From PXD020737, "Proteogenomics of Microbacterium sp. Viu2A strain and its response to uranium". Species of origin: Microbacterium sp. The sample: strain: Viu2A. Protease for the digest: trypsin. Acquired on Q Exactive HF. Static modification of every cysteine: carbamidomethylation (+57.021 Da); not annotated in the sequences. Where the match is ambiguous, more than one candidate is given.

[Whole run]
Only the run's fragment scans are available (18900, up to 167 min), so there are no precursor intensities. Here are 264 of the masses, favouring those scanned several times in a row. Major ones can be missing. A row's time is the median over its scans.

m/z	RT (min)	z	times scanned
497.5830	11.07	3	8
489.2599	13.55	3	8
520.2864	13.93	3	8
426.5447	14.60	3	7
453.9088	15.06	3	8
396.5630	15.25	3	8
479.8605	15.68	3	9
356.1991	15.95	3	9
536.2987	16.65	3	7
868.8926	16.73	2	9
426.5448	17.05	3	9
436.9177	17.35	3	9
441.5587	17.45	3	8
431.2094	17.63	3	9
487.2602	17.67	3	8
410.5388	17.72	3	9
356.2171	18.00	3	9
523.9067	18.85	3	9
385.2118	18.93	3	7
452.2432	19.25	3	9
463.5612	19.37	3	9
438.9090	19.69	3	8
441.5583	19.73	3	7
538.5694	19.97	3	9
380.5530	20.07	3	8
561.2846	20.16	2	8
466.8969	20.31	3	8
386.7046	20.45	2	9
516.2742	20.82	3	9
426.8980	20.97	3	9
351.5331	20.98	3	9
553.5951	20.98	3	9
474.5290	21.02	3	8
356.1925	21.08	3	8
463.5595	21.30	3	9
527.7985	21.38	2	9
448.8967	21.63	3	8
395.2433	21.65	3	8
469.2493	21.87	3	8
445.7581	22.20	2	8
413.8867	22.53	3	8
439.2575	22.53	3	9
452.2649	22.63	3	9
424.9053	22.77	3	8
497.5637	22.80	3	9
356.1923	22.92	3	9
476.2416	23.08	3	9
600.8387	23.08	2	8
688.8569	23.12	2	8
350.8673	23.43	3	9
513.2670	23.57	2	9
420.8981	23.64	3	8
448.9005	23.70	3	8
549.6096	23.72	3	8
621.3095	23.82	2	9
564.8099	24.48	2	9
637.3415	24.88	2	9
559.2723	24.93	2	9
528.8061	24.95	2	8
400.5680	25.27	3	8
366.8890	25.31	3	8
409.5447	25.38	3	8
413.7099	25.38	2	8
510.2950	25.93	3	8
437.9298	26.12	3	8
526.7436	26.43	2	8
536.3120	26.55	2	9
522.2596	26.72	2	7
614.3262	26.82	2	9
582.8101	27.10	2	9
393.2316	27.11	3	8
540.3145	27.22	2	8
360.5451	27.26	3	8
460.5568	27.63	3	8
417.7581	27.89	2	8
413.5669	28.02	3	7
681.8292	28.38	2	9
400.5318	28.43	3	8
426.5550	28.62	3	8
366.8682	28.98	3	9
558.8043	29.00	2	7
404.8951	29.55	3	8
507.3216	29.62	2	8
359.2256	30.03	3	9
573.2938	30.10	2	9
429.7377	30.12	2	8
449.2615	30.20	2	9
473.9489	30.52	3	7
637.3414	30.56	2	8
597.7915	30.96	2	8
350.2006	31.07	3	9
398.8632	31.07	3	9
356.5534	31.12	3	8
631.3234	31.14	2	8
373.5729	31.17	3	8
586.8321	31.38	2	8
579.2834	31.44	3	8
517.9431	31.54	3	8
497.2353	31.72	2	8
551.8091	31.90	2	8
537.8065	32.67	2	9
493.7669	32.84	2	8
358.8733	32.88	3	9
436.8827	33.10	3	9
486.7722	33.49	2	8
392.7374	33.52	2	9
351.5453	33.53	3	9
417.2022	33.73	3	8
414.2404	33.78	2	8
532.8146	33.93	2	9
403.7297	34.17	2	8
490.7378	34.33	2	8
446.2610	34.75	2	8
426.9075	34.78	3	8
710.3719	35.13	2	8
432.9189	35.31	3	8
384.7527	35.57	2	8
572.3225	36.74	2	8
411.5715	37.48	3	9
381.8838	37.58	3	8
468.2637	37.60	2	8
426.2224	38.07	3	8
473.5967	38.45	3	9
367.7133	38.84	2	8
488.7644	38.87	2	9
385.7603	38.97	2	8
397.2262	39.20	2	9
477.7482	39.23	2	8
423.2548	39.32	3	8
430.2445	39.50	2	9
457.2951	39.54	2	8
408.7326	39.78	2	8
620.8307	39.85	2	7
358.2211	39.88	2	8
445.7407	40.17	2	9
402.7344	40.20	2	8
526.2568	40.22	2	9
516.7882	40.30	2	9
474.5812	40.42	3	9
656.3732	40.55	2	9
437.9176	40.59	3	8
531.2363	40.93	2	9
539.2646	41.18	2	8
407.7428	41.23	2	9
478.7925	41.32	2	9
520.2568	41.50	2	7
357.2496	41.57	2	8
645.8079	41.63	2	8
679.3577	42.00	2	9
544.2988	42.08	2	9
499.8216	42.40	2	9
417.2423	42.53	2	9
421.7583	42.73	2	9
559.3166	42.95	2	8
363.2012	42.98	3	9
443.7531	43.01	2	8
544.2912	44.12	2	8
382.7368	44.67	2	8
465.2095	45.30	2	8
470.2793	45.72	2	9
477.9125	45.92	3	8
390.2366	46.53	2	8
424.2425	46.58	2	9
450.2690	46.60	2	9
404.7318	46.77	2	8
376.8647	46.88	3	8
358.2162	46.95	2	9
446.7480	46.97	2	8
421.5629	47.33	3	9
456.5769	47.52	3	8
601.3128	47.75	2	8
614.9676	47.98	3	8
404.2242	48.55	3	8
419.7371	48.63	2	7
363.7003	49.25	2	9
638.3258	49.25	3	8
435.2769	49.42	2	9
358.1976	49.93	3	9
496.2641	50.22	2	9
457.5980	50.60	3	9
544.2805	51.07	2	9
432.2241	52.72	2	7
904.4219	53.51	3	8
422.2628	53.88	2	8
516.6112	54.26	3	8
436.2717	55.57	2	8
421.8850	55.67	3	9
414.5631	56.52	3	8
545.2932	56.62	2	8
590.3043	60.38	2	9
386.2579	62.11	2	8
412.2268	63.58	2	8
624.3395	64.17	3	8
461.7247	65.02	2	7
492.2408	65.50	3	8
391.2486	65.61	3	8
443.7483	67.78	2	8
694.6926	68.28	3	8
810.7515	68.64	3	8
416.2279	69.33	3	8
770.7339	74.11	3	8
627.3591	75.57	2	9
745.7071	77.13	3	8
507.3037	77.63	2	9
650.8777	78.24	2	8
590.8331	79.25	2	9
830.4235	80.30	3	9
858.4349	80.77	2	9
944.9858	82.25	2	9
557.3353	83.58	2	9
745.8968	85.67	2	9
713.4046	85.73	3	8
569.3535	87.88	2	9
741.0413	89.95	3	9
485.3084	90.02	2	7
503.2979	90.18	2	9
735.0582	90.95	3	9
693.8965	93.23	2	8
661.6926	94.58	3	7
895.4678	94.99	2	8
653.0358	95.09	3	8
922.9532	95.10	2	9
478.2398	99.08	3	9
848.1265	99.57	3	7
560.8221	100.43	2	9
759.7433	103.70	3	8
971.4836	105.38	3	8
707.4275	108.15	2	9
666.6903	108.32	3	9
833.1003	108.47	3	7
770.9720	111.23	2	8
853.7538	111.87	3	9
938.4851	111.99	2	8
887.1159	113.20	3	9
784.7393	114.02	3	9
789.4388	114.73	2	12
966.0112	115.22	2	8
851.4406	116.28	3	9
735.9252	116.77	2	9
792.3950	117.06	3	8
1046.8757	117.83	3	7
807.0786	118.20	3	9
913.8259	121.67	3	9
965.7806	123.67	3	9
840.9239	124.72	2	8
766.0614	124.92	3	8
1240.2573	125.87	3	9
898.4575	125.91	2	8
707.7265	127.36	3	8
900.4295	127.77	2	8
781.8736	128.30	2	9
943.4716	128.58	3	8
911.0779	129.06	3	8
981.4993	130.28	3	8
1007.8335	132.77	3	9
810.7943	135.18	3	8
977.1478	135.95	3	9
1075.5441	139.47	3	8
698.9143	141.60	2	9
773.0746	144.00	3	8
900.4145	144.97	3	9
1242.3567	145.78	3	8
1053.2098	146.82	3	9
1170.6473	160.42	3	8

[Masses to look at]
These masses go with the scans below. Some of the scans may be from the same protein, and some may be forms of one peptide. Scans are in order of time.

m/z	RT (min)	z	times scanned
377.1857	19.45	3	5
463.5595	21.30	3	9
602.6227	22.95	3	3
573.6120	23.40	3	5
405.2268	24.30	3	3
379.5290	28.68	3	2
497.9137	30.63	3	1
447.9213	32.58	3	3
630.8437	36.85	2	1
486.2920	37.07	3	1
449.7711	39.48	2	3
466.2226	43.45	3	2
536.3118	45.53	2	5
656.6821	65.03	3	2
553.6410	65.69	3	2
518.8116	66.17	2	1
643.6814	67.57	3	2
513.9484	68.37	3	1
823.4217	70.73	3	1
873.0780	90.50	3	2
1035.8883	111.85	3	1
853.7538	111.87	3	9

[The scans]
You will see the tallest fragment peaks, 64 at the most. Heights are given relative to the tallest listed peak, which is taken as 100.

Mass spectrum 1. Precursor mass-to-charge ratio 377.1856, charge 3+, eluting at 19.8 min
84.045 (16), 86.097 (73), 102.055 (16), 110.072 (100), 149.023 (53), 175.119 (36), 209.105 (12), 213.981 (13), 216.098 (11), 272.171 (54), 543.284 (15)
Identified fragments: 175.119 (y1); 216.098 (b2); 543.284 (y5-CH4SO); 209.105 (int. AH); 86.097 (imm L/I); 110.072 (imm H)
First choice: TNVAHDM(+15.99)LGR
P(correct): 0.60
Lower-ranked matches: none
Source protein: ATP synthase subunit a (atpB, A0AAD3X6T8, Microbacterium maritypicum), if the peptide is right

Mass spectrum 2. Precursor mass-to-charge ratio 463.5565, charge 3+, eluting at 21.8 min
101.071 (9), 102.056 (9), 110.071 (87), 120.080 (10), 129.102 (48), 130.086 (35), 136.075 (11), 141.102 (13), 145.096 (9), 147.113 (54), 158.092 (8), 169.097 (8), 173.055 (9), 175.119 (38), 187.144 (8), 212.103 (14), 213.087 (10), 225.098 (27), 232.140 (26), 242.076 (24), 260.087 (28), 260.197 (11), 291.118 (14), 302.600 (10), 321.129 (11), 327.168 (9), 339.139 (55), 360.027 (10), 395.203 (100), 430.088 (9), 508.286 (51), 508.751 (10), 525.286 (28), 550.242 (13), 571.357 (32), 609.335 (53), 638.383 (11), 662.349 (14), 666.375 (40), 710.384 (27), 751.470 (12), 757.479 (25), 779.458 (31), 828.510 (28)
Identified fragments: 175.119 (y1); 232.140 (y2); 395.203 (y3); 508.286 (y4); 609.335 (y5); 710.384 (y6); 225.098 (b2); 339.139 (b3); 550.242 (b5); 158.092 (y1-NH3); 321.129 (b3-H2O); 212.103 (int. NP); 102.056 (imm E); 110.071 (imm H); 136.075 (imm Y)
First choice: HSNPNETTIYGR
P(correct): 0.99
Lower-ranked matches: none
Source protein: Htaa domain-containing protein (F6W70_11720, A0AAD3X0I5, Microbacterium maritypicum)

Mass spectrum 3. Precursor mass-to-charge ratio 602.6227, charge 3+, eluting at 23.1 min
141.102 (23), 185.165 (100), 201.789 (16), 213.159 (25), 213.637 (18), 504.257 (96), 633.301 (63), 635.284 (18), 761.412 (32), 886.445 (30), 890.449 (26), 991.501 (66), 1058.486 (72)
Identified fragments: 504.257 (y5); 633.301 (y6); 886.445 (y9); 1058.486 (y11); 141.102 (a2)
First choice: APGSANHIGDGPVEGGQRS
P(correct): 0.90
Lower-ranked matches: none
Source protein: Uncharacterized protein (NMQ05_10755, A0ACD4B292, Microbacterium maritypicum)

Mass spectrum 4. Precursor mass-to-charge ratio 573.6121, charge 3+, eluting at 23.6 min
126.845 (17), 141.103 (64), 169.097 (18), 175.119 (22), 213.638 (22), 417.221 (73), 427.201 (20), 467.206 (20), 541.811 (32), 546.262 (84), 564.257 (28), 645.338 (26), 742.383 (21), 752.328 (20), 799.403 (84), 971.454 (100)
Compared with scan 3, the neutral mass is about 87.03 Da lighter. Shifted by that mass: that scan's y5 to 417.221 (y4 here), y6 to 546.262 (y5 here), y9 to 799.403 (y8 here), y11 to 971.454 (y10 here).
Identified fragments: 175.119 (y1); 417.221 (y4); 546.262 (y5); 742.383 (y7); 799.403 (y8); 971.454 (y10); 169.097 (b2); 141.103 (a2)
First choice: APGSANHIGDGPVEGGQR
P(correct): 0.90
Lower-ranked matches: none
Source protein: Uncharacterized protein (NMQ05_10755, A0ACD4B292, Microbacterium maritypicum)

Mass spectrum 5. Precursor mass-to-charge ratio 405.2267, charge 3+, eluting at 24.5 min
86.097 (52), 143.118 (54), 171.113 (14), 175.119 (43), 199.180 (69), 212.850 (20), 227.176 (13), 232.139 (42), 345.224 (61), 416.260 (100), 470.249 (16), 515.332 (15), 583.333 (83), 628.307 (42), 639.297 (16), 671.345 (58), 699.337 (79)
Identified fragments: 175.119 (y1); 232.139 (y2); 345.224 (y3); 416.260 (y4); 515.332 (y5); 628.307 (b6); 699.337 (b7); 671.345 (a7); 143.118 (int. AV-CO); 171.113 (int. AV); 86.097 (imm L/I)
First choice: VREEGGAVALGR
P(correct): 0.99
Lower-ranked matches: none
Source protein: Glucose-6-phosphate dehydrogenase assembly protein OpcA (NMQ05_08020, A0ACD4BA87, Microbacterium maritypicum)

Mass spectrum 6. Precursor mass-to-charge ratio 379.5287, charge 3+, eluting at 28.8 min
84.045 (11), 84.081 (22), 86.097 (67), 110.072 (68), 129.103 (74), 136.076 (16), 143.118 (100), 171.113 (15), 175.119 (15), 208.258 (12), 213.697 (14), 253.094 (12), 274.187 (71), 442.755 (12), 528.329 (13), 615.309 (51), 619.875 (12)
Identified fragments: 175.119 (y1); 274.187 (y2); 615.309 (y5); 171.113 (b2); 143.118 (a2); 253.094 (int. DH); 84.045 (imm E-H2O); 86.097 (imm L/I); 110.072 (imm H)
First choice: GIVDHPEDVR
P(correct): 0.90
Lower-ranked matches: none
Source protein: RNA-binding protein (NMQ05_09680, A0ACD4B1L2, Microbacterium maritypicum)

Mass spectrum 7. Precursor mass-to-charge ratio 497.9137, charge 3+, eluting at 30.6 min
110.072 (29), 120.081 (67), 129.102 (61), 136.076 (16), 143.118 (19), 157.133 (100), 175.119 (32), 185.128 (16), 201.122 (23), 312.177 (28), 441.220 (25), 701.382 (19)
Identified fragments: 175.119 (y1); 312.177 (y2); 441.220 (y3); 701.382 (y5); 185.128 (b2); 157.133 (a2); 110.072 (imm H); 120.081 (imm F)
First choice: ALM(+15.99)SDKEFIEHR
P(correct): 0.90
Lower-ranked matches: none
Source protein: Cytochrome bc1 complex Rieske iron-sulfur subunit (F6W70_10195, A0AAD3X840, Microbacterium maritypicum)

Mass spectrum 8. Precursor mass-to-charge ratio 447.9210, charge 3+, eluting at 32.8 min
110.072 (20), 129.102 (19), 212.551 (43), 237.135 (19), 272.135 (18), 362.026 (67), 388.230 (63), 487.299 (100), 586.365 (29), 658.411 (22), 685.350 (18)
Identified fragments: 388.230 (y3); 487.299 (y4); 586.365 (y5); 685.350 (b7); 272.135 (y2-NH3)
First choice: STGKPDVAVVVNR
P(correct): 0.90
Lower-ranked matches: none
Source protein: Arginine biosynthesis bifunctional protein ArgJ (argJ, A0AAJ6AQ81, Microbacterium maritypicum)

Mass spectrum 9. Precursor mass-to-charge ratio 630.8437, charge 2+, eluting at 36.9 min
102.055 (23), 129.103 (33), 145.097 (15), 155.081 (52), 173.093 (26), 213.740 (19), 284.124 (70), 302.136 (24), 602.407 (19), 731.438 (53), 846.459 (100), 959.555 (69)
Identified fragments: 602.407 (y5); 731.438 (y6); 846.459 (y7); 959.555 (y8); 173.093 (b2); 302.136 (b3); 129.103 (y1-H2O); 155.081 (b2-H2O); 284.124 (b3-H2O); 145.097 (a2); 102.055 (imm E)
First choice: ATEIDESIRVK
P(correct): 0.99
Lower-ranked matches: none
Source protein: 30S ribosomal protein S13 (rpsM, A0ACD4B4K8, Microbacterium maritypicum)

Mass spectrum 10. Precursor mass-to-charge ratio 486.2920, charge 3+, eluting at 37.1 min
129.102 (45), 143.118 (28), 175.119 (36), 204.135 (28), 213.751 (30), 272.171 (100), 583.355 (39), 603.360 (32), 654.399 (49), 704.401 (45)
Identified fragments: 175.119 (y1); 603.360 (y5); 704.401 (y6); 583.355 (b5); 654.399 (b6)
First choice: RALELAVTTAQKR
P(correct): 0.90
Lower-ranked matches: none
Source protein: Acyl-CoA/acyl-ACP dehydrogenase (PWF71_12185, A0AAJ5SKD5, Microbacterium maritypicum)

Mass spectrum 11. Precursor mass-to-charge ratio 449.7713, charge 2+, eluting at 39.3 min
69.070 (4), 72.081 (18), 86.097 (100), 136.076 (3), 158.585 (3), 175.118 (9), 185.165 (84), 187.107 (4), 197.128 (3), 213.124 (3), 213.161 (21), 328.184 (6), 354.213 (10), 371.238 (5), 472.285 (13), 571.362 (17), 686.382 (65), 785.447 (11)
Identified fragments: 175.118 (y1); 371.238 (y3); 472.285 (y4); 686.382 (y6); 785.447 (y7); 213.161 (b2); 328.184 (b3); 354.213 (y3-NH3); 185.165 (a2); 197.128 (int. PV); 72.081 (imm V); 86.097 (imm L/I)
First choice: IVDVTPVR
P(correct): 0.99
Lower-ranked matches: none
Source protein: Aspartate kinase (NMQ05_13965, A0ACD4B3Z8, Microbacterium maritypicum)

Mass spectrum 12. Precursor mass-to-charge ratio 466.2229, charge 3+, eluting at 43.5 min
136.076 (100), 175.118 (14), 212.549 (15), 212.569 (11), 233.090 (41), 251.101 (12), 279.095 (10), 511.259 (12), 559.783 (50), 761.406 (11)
Identified fragments: 175.118 (y1); 511.259 (y8++); 559.783 (y9++); 279.095 (b2); 251.101 (a2); 136.076 (imm Y)
First choice: YDPERMELSTR
P(correct): 0.90
Lower-ranked matches: none
Source protein: FAD-binding protein (NMQ05_03100, A0ACD4B7N3, Microbacterium maritypicum)

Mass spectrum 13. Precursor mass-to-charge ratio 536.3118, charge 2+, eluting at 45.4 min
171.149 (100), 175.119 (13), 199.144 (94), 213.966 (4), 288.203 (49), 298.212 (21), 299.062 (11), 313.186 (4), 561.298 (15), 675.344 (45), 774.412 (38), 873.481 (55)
Identified fragments: 175.119 (y1); 288.203 (y2); 561.298 (y5); 675.344 (y6); 774.412 (y7); 873.481 (y8); 199.144 (b2); 298.212 (b3); 171.149 (a2); 313.186 (int. VVN)
First choice: VVVVNGTDIR
P(correct): 0.99
Lower-ranked matches: none
Source protein: Protein-export membrane protein SecF (secF, A0AAD3ZZW4, Microbacterium maritypicum)

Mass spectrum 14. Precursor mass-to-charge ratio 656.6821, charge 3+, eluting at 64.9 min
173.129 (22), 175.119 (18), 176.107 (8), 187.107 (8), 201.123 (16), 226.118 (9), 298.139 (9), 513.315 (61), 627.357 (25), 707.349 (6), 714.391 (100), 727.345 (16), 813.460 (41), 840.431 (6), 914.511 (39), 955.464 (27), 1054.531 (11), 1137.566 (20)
Identified fragments: 175.119 (y1); 513.315 (y4); 627.357 (y5); 714.391 (y6); 813.460 (y7); 914.511 (y8); 840.431 (b8); 955.464 (b9); 1054.531 (b10); 1137.566 (b11-H2O); 173.129 (int. VT-CO); 187.107 (int. VS); 201.123 (int. VT); 226.118 (int. PQ)
First choice: FTGHQGVLDVTVSNPQIR
P(correct): 0.99
Lower-ranked matches: none
Source protein: Htaa domain-containing protein (F6W70_11720, A0AAD3X0I5, Microbacterium maritypicum)

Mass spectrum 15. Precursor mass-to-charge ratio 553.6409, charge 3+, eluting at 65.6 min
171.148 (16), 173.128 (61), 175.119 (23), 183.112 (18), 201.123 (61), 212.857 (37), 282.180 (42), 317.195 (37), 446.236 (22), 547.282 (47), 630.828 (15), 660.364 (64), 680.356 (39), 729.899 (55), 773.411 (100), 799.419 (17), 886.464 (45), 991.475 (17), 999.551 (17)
Identified fragments: 175.119 (y1); 317.195 (y3); 446.236 (y4); 547.282 (y5); 660.364 (y6); 991.475 (y9); 630.828 (y11++); 680.356 (y12++); 729.899 (y13++); 773.411 (y14++); 201.123 (b2); 999.551 (b9); 183.112 (b2-H2O); 282.180 (b3-H2O); 173.128 (a2)
First choice: ISVVLRDTDLTEAAR
P(correct): 0.99
Lower-ranked matches: none
Source protein: Aspartate kinase (NMQ05_13965, A0ACD4B3Z8, Microbacterium maritypicum)

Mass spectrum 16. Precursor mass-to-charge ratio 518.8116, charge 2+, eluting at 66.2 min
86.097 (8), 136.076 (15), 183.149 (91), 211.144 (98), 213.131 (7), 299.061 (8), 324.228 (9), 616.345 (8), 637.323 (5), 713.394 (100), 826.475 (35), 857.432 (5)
Identified fragments: 616.345 (y6); 713.394 (y7); 826.475 (y8); 211.144 (b2); 324.228 (b3); 183.149 (a2); 86.097 (imm L/I)
First choice: PILPSISGPR
P(correct): 0.90
Lower-ranked matches: none
Source protein: 1-deoxy-D-xylulose-5-phosphate synthase (dxs2, A0A4Y4B5Q2, Microbacterium maritypicum)

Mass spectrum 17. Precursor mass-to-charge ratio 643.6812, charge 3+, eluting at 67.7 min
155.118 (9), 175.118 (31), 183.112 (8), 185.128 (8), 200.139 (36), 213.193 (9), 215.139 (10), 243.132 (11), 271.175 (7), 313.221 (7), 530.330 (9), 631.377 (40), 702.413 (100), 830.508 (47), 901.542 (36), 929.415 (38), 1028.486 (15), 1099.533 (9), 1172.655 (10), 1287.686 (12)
Identified fragments: 175.118 (y1); 530.330 (y4); 631.377 (y5); 702.413 (y6); 830.508 (y7); 901.542 (y8); 1172.655 (y11); 1287.686 (y12); 200.139 (b2); 313.221 (b3); 929.415 (b9); 1028.486 (b10); 1099.533 (b11); 271.175 (y2-NH3); 183.112 (b2-NH3); 185.128 (int. AL); 215.139 (int. LE-CO); 243.132 (int. LE)
First choice: KALEEADGDVAKATEILR
P(correct): 0.99
Lower-ranked matches: none
Source protein: Translation elongation factor Ts (tsf, A0ACD4B1G6, Microbacterium maritypicum)

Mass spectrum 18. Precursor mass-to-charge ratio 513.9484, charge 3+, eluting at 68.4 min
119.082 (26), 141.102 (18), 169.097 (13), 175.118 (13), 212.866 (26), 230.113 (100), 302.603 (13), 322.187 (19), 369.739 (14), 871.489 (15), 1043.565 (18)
Identified fragments: 175.118 (y1); 322.187 (y2); 871.489 (y7); 1043.565 (y9); 230.113 (b2); 141.102 (int. PA-CO); 169.097 (int. PA)
First choice: TQVPATAGHLLEFR
P(correct): 0.90
Lower-ranked matches: none
Source protein: PAC2 family protein (PWF71_07655, A0AAJ6AQP2, Microbacterium maritypicum)

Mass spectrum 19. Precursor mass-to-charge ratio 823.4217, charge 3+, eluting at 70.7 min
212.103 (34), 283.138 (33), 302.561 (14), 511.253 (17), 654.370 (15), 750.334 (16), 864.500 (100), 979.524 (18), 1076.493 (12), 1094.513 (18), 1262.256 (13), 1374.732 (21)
Identified fragments: 654.370 (y6); 864.500 (y8); 979.524 (y9); 1374.732 (y13); 750.334 (b7); 1094.513 (b11); 1076.493 (b11-H2O); 212.103 (int. NP); 283.138 (int. ANP); 511.253 (int. PNALD)
First choice: HANPCGIATTAPNALDPIASAHLR
P(correct): 0.60
Lower-ranked matches: none
Source protein: Bifunctional phosphoribosylaminoimidazolecarboxamide formyltransferase/IMP cyclohydrolase (purH, A0ACD4B8Z2, Microbacterium maritypicum), if the peptide is right

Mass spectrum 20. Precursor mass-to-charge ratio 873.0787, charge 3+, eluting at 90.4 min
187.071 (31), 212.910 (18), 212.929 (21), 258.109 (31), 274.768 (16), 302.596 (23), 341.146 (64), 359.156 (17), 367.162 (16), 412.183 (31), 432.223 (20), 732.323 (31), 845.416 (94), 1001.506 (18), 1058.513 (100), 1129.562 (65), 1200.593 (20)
Identified fragments: 432.223 (y3); 732.323 (y6); 845.416 (y7); 1001.506 (y9); 1058.513 (y10); 1129.562 (y11); 1200.593 (y12); 187.071 (b2); 258.109 (b3); 359.156 (b4); 341.146 (b4-H2O); 412.183 (b5-H2O)
First choice: DAATAPGSYGVYTYAAGGVINADQER
P(correct): 0.90
Lower-ranked matches: none
Source protein: Htaa domain-containing protein (F6W70_11720, A0AAD3X0I5, Microbacterium maritypicum)

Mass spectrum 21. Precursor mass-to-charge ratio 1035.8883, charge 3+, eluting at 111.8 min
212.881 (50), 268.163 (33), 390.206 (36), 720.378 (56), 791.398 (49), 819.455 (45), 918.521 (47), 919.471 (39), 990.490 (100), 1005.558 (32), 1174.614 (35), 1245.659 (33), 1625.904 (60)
Identified fragments: 390.206 (y3); 791.398 (y8); 919.471 (y9); 990.490 (y10); 1174.614 (y12); 1245.659 (y13); 1625.904 (y17); 720.378 (b7); 819.455 (b8); 918.521 (b9); 1005.558 (b10)
First choice: NHANVAIVVSPQSYPGIIAALAQGGTSVSQR
P(correct): 0.90
Lower-ranked matches: none
Source protein: Bifunctional phosphoribosylaminoimidazolecarboxamide formyltransferase/IMP cyclohydrolase (purH, A0ACD4B8Z2, Microbacterium maritypicum)

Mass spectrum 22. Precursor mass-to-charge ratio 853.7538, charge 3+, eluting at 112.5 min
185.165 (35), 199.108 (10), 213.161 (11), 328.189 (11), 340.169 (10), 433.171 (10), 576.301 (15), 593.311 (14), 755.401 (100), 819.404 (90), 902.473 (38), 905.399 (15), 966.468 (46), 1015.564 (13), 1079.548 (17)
Identified fragments: 593.311 (y5); 819.404 (y7); 966.468 (y8); 1079.548 (y9); 213.161 (b2); 328.189 (b3); 576.301 (b5); 755.401 (y7-CH4SO); 902.473 (y8-CH4SO); 1015.564 (y9-CH4SO); 185.165 (a2); 199.108 (int. TP); 433.171 (int. PGYD)
First choice: LVDFTPGYDTNSAVLFPETVAM(+15.99)R
P(correct): 0.90
Lower-ranked matches: none
Source protein: Uncharacterized protein (F6W70_02645, A0AAD3X4K1, Microbacterium maritypicum)

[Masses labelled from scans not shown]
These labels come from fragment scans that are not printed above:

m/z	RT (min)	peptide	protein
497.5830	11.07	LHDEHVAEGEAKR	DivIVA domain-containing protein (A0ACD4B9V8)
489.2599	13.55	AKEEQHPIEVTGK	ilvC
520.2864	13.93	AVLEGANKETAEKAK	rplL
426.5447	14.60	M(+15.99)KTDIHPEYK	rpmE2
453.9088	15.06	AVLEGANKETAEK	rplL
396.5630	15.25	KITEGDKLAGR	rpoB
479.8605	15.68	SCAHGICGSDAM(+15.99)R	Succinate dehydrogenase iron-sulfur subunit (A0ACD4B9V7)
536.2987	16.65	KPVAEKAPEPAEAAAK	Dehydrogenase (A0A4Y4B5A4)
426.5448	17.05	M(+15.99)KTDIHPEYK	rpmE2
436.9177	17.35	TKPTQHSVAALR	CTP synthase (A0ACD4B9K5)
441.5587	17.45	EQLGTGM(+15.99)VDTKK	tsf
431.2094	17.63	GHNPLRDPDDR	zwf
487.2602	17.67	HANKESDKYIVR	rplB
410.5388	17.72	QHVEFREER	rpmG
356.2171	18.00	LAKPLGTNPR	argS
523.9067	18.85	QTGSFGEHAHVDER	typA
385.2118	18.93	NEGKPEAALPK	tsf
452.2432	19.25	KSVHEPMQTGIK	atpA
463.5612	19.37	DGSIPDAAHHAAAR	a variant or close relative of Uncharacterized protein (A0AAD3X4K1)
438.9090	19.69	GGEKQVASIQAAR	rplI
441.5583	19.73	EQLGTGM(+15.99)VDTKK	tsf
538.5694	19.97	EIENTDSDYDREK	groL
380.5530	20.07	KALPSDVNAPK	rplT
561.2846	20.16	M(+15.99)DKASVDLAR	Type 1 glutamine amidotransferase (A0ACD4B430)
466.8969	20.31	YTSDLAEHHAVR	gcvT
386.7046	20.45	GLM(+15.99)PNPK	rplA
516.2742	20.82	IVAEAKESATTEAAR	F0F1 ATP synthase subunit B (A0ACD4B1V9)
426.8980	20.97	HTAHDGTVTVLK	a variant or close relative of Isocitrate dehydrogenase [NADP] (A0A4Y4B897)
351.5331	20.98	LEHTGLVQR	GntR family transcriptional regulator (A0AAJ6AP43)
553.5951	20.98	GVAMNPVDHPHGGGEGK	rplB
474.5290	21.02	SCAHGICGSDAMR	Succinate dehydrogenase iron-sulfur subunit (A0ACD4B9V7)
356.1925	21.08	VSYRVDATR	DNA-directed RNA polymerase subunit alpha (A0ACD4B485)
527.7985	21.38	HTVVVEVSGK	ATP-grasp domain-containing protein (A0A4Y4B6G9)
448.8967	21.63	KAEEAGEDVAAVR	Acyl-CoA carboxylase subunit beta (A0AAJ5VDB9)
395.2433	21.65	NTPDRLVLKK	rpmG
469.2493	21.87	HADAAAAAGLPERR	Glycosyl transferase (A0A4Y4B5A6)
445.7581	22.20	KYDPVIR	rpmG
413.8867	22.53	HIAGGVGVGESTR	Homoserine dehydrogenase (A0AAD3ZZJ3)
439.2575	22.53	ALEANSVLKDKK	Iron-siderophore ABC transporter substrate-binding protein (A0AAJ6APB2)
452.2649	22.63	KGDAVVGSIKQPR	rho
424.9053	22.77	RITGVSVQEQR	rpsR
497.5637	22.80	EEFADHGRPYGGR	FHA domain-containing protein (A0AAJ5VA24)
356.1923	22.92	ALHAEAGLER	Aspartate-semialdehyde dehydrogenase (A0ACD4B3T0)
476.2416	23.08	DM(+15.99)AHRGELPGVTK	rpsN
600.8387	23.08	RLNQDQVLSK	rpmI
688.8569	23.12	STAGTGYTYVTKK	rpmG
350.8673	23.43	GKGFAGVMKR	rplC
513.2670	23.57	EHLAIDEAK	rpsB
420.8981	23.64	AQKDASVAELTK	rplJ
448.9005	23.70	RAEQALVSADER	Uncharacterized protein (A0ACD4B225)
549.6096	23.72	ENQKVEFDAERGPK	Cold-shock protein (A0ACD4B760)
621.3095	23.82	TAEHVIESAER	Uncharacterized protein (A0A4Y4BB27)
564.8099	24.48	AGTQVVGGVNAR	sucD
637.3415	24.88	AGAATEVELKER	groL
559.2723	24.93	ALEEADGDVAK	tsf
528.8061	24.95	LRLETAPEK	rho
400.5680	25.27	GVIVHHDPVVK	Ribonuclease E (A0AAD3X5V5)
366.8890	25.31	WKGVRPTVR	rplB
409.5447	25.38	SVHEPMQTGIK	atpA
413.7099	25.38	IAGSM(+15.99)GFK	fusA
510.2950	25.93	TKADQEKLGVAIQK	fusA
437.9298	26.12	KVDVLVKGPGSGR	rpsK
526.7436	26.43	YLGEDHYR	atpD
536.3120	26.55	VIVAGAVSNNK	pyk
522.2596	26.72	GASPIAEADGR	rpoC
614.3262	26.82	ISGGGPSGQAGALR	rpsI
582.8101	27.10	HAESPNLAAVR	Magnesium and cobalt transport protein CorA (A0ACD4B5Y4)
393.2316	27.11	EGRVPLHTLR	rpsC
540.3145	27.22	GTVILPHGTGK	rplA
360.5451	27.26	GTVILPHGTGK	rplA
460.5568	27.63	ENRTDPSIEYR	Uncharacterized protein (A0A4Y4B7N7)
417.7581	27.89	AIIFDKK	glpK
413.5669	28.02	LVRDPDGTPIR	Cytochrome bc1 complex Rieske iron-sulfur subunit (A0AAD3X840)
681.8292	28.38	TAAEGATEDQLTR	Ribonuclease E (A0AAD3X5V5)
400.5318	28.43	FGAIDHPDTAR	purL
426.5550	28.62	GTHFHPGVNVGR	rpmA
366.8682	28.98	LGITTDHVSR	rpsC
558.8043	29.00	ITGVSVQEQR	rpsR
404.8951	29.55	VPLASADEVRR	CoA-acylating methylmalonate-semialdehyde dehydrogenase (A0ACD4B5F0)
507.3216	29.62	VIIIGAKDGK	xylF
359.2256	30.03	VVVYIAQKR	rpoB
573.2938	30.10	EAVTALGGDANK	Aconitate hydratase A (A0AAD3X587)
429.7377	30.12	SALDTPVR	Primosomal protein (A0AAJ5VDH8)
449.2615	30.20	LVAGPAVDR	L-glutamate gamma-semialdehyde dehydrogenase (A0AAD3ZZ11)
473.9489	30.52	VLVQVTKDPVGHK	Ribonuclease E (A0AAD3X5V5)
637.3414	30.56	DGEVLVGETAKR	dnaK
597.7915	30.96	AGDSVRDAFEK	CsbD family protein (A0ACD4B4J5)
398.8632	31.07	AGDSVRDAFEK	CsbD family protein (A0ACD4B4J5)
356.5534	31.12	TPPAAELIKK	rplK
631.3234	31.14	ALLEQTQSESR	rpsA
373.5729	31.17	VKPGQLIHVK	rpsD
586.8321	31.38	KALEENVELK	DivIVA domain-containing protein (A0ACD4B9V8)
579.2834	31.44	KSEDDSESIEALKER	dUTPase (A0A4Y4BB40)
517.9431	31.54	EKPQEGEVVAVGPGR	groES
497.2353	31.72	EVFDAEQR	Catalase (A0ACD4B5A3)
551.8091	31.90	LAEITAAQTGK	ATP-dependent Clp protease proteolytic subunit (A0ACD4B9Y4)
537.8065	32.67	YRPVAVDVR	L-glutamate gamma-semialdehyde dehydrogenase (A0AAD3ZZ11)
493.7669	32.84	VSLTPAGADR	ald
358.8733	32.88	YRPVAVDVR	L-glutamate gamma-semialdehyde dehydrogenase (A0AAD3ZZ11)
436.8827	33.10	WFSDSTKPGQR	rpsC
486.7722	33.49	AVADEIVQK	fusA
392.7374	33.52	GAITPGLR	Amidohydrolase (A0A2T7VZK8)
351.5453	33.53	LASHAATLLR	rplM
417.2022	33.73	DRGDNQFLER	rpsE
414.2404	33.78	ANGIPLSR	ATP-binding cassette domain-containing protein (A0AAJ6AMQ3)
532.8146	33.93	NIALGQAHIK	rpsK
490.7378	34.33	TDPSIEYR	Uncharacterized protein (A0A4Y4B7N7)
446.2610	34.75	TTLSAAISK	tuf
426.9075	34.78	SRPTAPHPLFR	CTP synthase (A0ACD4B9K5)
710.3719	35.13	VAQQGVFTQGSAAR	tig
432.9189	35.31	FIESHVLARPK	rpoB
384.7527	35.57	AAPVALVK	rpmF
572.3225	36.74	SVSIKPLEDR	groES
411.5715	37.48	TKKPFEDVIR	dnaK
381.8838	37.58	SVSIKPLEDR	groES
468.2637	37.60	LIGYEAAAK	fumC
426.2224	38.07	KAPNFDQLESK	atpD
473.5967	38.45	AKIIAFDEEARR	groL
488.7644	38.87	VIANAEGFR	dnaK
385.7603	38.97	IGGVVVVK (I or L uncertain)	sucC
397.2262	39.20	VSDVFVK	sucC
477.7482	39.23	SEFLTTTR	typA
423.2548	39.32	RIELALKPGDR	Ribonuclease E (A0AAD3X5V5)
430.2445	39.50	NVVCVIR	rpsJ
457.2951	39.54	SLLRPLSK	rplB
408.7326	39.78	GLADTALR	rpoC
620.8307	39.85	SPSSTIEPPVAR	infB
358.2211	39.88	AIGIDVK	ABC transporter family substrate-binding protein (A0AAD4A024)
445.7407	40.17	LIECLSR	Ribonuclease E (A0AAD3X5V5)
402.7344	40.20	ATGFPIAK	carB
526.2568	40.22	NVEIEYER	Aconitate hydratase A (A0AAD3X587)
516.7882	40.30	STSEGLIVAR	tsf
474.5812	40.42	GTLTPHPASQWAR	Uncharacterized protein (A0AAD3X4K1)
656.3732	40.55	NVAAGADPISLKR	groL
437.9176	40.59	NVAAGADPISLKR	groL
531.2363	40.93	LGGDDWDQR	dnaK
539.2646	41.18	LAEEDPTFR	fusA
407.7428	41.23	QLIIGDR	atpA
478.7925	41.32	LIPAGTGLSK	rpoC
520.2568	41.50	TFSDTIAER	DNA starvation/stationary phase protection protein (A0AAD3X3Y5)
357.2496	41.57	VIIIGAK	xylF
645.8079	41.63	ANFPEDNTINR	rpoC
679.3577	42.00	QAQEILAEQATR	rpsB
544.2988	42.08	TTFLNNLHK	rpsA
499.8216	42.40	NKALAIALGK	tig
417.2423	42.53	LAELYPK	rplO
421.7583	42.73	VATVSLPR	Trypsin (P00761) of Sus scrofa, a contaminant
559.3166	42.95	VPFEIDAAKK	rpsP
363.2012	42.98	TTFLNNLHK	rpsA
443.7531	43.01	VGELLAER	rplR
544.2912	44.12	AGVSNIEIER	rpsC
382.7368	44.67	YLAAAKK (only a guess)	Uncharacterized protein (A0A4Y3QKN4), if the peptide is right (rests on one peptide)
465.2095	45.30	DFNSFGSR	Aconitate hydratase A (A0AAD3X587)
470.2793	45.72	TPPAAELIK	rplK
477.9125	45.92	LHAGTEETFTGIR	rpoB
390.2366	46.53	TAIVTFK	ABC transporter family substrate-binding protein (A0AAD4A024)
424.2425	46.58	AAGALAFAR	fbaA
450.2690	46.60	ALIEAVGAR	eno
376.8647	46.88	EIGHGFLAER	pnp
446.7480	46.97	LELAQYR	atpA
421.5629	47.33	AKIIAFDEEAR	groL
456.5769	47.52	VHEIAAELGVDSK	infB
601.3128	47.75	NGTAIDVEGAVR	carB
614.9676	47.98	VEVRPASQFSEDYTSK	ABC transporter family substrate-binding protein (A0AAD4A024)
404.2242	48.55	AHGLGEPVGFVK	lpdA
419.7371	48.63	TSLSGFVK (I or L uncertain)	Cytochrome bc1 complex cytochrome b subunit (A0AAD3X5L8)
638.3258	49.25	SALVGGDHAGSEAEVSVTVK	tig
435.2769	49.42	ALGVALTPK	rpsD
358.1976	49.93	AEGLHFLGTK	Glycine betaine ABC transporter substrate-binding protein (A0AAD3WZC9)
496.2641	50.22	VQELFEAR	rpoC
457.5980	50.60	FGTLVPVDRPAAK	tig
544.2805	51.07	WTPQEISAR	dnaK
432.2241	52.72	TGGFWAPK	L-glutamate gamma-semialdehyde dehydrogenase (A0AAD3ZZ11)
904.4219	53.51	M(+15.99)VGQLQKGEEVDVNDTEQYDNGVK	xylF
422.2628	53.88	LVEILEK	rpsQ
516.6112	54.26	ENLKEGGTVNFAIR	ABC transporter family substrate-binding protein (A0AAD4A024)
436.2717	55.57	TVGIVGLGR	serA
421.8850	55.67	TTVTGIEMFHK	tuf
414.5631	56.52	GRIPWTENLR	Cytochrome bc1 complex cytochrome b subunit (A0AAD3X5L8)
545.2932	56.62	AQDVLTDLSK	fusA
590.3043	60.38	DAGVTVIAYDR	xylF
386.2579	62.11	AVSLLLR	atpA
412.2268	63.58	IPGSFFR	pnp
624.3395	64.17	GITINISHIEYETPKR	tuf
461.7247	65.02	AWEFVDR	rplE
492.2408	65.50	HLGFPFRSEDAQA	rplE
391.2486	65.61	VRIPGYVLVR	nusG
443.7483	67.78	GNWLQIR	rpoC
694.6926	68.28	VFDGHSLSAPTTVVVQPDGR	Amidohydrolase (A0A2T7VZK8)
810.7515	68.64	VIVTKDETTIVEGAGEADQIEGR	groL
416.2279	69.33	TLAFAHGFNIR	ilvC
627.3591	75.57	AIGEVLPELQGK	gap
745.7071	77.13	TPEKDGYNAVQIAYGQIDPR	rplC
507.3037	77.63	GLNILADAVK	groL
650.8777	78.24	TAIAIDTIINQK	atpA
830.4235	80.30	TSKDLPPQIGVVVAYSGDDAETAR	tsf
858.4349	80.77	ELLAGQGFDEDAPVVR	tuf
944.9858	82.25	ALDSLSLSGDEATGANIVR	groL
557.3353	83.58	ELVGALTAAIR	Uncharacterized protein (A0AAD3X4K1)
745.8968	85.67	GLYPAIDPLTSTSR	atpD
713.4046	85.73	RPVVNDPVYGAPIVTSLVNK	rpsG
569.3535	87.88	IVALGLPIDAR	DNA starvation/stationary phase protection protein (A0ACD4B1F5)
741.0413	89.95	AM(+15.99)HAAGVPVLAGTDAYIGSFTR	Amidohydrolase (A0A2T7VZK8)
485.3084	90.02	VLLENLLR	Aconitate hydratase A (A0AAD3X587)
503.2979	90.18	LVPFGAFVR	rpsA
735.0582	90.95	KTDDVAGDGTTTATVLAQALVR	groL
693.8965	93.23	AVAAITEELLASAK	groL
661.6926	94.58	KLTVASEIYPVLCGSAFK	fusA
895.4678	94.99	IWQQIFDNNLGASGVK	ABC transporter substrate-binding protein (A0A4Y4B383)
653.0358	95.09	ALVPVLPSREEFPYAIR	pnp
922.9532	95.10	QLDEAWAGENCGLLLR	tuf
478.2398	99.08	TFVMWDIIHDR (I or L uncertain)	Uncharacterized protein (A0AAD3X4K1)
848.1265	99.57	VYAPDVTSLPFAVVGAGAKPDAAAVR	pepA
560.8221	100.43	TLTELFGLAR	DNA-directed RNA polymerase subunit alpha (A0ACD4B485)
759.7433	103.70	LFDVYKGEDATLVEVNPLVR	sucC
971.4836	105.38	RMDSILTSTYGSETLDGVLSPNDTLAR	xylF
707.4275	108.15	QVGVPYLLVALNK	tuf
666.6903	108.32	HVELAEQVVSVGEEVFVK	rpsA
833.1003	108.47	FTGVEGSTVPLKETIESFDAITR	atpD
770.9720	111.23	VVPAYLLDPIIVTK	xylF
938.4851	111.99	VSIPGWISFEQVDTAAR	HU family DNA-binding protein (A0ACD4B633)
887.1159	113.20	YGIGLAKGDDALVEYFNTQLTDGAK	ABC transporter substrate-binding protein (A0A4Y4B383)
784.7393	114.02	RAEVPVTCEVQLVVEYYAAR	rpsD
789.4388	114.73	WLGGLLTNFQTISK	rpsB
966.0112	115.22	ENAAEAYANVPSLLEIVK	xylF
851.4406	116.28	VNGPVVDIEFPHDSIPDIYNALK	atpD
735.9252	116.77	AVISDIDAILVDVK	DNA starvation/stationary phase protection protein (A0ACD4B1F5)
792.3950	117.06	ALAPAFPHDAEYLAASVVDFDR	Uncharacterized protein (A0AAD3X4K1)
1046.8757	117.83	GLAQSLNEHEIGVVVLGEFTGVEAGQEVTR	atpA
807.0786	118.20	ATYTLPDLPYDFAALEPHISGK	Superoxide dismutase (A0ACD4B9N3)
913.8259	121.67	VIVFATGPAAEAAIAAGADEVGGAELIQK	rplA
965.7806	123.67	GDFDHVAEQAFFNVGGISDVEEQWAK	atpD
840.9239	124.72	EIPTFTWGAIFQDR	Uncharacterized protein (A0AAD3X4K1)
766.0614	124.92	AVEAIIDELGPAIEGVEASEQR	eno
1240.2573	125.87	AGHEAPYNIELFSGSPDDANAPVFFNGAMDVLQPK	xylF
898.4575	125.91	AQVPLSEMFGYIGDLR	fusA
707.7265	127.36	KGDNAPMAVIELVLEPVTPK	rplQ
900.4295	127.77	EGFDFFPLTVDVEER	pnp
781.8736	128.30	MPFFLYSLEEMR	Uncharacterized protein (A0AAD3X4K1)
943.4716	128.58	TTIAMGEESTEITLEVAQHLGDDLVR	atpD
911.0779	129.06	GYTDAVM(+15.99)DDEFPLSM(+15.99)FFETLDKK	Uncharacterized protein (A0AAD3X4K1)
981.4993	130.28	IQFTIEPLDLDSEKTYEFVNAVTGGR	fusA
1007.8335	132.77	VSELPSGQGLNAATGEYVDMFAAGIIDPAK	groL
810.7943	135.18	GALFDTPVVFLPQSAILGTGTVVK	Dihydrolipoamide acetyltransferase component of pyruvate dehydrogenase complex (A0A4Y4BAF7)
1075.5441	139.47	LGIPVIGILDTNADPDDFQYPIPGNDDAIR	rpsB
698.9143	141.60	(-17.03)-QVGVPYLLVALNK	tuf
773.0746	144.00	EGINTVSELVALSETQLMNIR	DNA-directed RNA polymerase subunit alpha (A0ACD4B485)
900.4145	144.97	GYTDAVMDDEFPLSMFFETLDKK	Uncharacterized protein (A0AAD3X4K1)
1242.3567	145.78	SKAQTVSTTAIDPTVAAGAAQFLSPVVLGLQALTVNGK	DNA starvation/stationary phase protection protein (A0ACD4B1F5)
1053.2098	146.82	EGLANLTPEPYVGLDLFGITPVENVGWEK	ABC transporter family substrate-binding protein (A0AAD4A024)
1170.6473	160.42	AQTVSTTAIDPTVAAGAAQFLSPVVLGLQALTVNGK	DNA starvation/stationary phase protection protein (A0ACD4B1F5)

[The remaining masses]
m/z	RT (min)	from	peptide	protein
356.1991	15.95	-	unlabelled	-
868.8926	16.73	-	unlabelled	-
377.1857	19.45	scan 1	TNVAHDM(+15.99)LGR (uncertain)	atpB, if the peptide is right
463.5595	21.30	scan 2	HSNPNETTIYGR	Htaa domain-containing protein (A0AAD3X0I5)
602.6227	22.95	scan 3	APGSANHIGDGPVEGGQRS	Uncharacterized protein (A0ACD4B292)
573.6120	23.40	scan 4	APGSANHIGDGPVEGGQR	Uncharacterized protein (A0ACD4B292)
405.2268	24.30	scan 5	VREEGGAVALGR	Glucose-6-phosphate dehydrogenase assembly protein OpcA (A0ACD4BA87)
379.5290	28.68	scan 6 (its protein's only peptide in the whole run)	GIVDHPEDVR	RNA-binding protein (A0ACD4B1L2) (rests on one peptide)
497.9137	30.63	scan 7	ALM(+15.99)SDKEFIEHR	Cytochrome bc1 complex Rieske iron-sulfur subunit (A0AAD3X840)
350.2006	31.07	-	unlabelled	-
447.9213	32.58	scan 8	STGKPDVAVVVNR	argJ
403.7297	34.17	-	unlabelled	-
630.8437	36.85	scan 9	ATEIDESIRVK	rpsM
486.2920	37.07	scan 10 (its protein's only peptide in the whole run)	RALELAVTTAQKR	Acyl-CoA/acyl-ACP dehydrogenase (A0AAJ5SKD5) (rests on one peptide)
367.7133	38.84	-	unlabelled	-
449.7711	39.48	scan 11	IVDVTPVR	Aspartate kinase (A0ACD4B3Z8)
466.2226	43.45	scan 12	YDPERMELSTR	FAD-binding protein (A0ACD4B7N3)
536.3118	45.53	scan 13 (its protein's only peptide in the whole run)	VVVVNGTDIR	secF (rests on one peptide)
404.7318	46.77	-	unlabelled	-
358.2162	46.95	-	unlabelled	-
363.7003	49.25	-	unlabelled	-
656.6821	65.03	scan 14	FTGHQGVLDVTVSNPQIR	Htaa domain-containing protein (A0AAD3X0I5)
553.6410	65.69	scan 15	ISVVLRDTDLTEAAR	Aspartate kinase (A0ACD4B3Z8)
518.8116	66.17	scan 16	PILPSISGPR	dxs2
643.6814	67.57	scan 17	KALEEADGDVAKATEILR	tsf
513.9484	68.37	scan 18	TQVPATAGHLLEFR	PAC2 family protein (A0AAJ6AQP2)
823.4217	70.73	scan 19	HANPCGIATTAPNALDPIASAHLR (uncertain)	purH, if the peptide is right
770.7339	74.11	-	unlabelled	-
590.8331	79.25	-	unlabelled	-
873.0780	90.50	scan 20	DAATAPGSYGVYTYAAGGVINADQER	Htaa domain-containing protein (A0AAD3X0I5)
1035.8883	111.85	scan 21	NHANVAIVVSPQSYPGIIAALAQGGTSVSQR	purH
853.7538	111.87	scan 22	LVDFTPGYDTNSAVLFPETVAM(+15.99)R	Uncharacterized protein (A0AAD3X4K1)
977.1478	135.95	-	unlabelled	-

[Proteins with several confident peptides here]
- Scans 2, 14 and 20: 3 peptides of Htaa domain-containing protein (F6W70_11720, A0AAD3X0I5, Microbacterium maritypicum). These scans cover residues 128-139, 325-350 and 951-968 of its 1398 residues.
- Scans 3 and 4: 2 peptides of Uncharacterized protein (NMQ05_10755, A0ACD4B292, Microbacterium maritypicum). These scans cover residues 154-172 of its 172 residues.
- Scans 11 and 15: 2 peptides of Aspartate kinase (NMQ05_13965, A0ACD4B3Z8, Microbacterium maritypicum). These scans cover residues 113-120 and 390-404 of its 426 residues.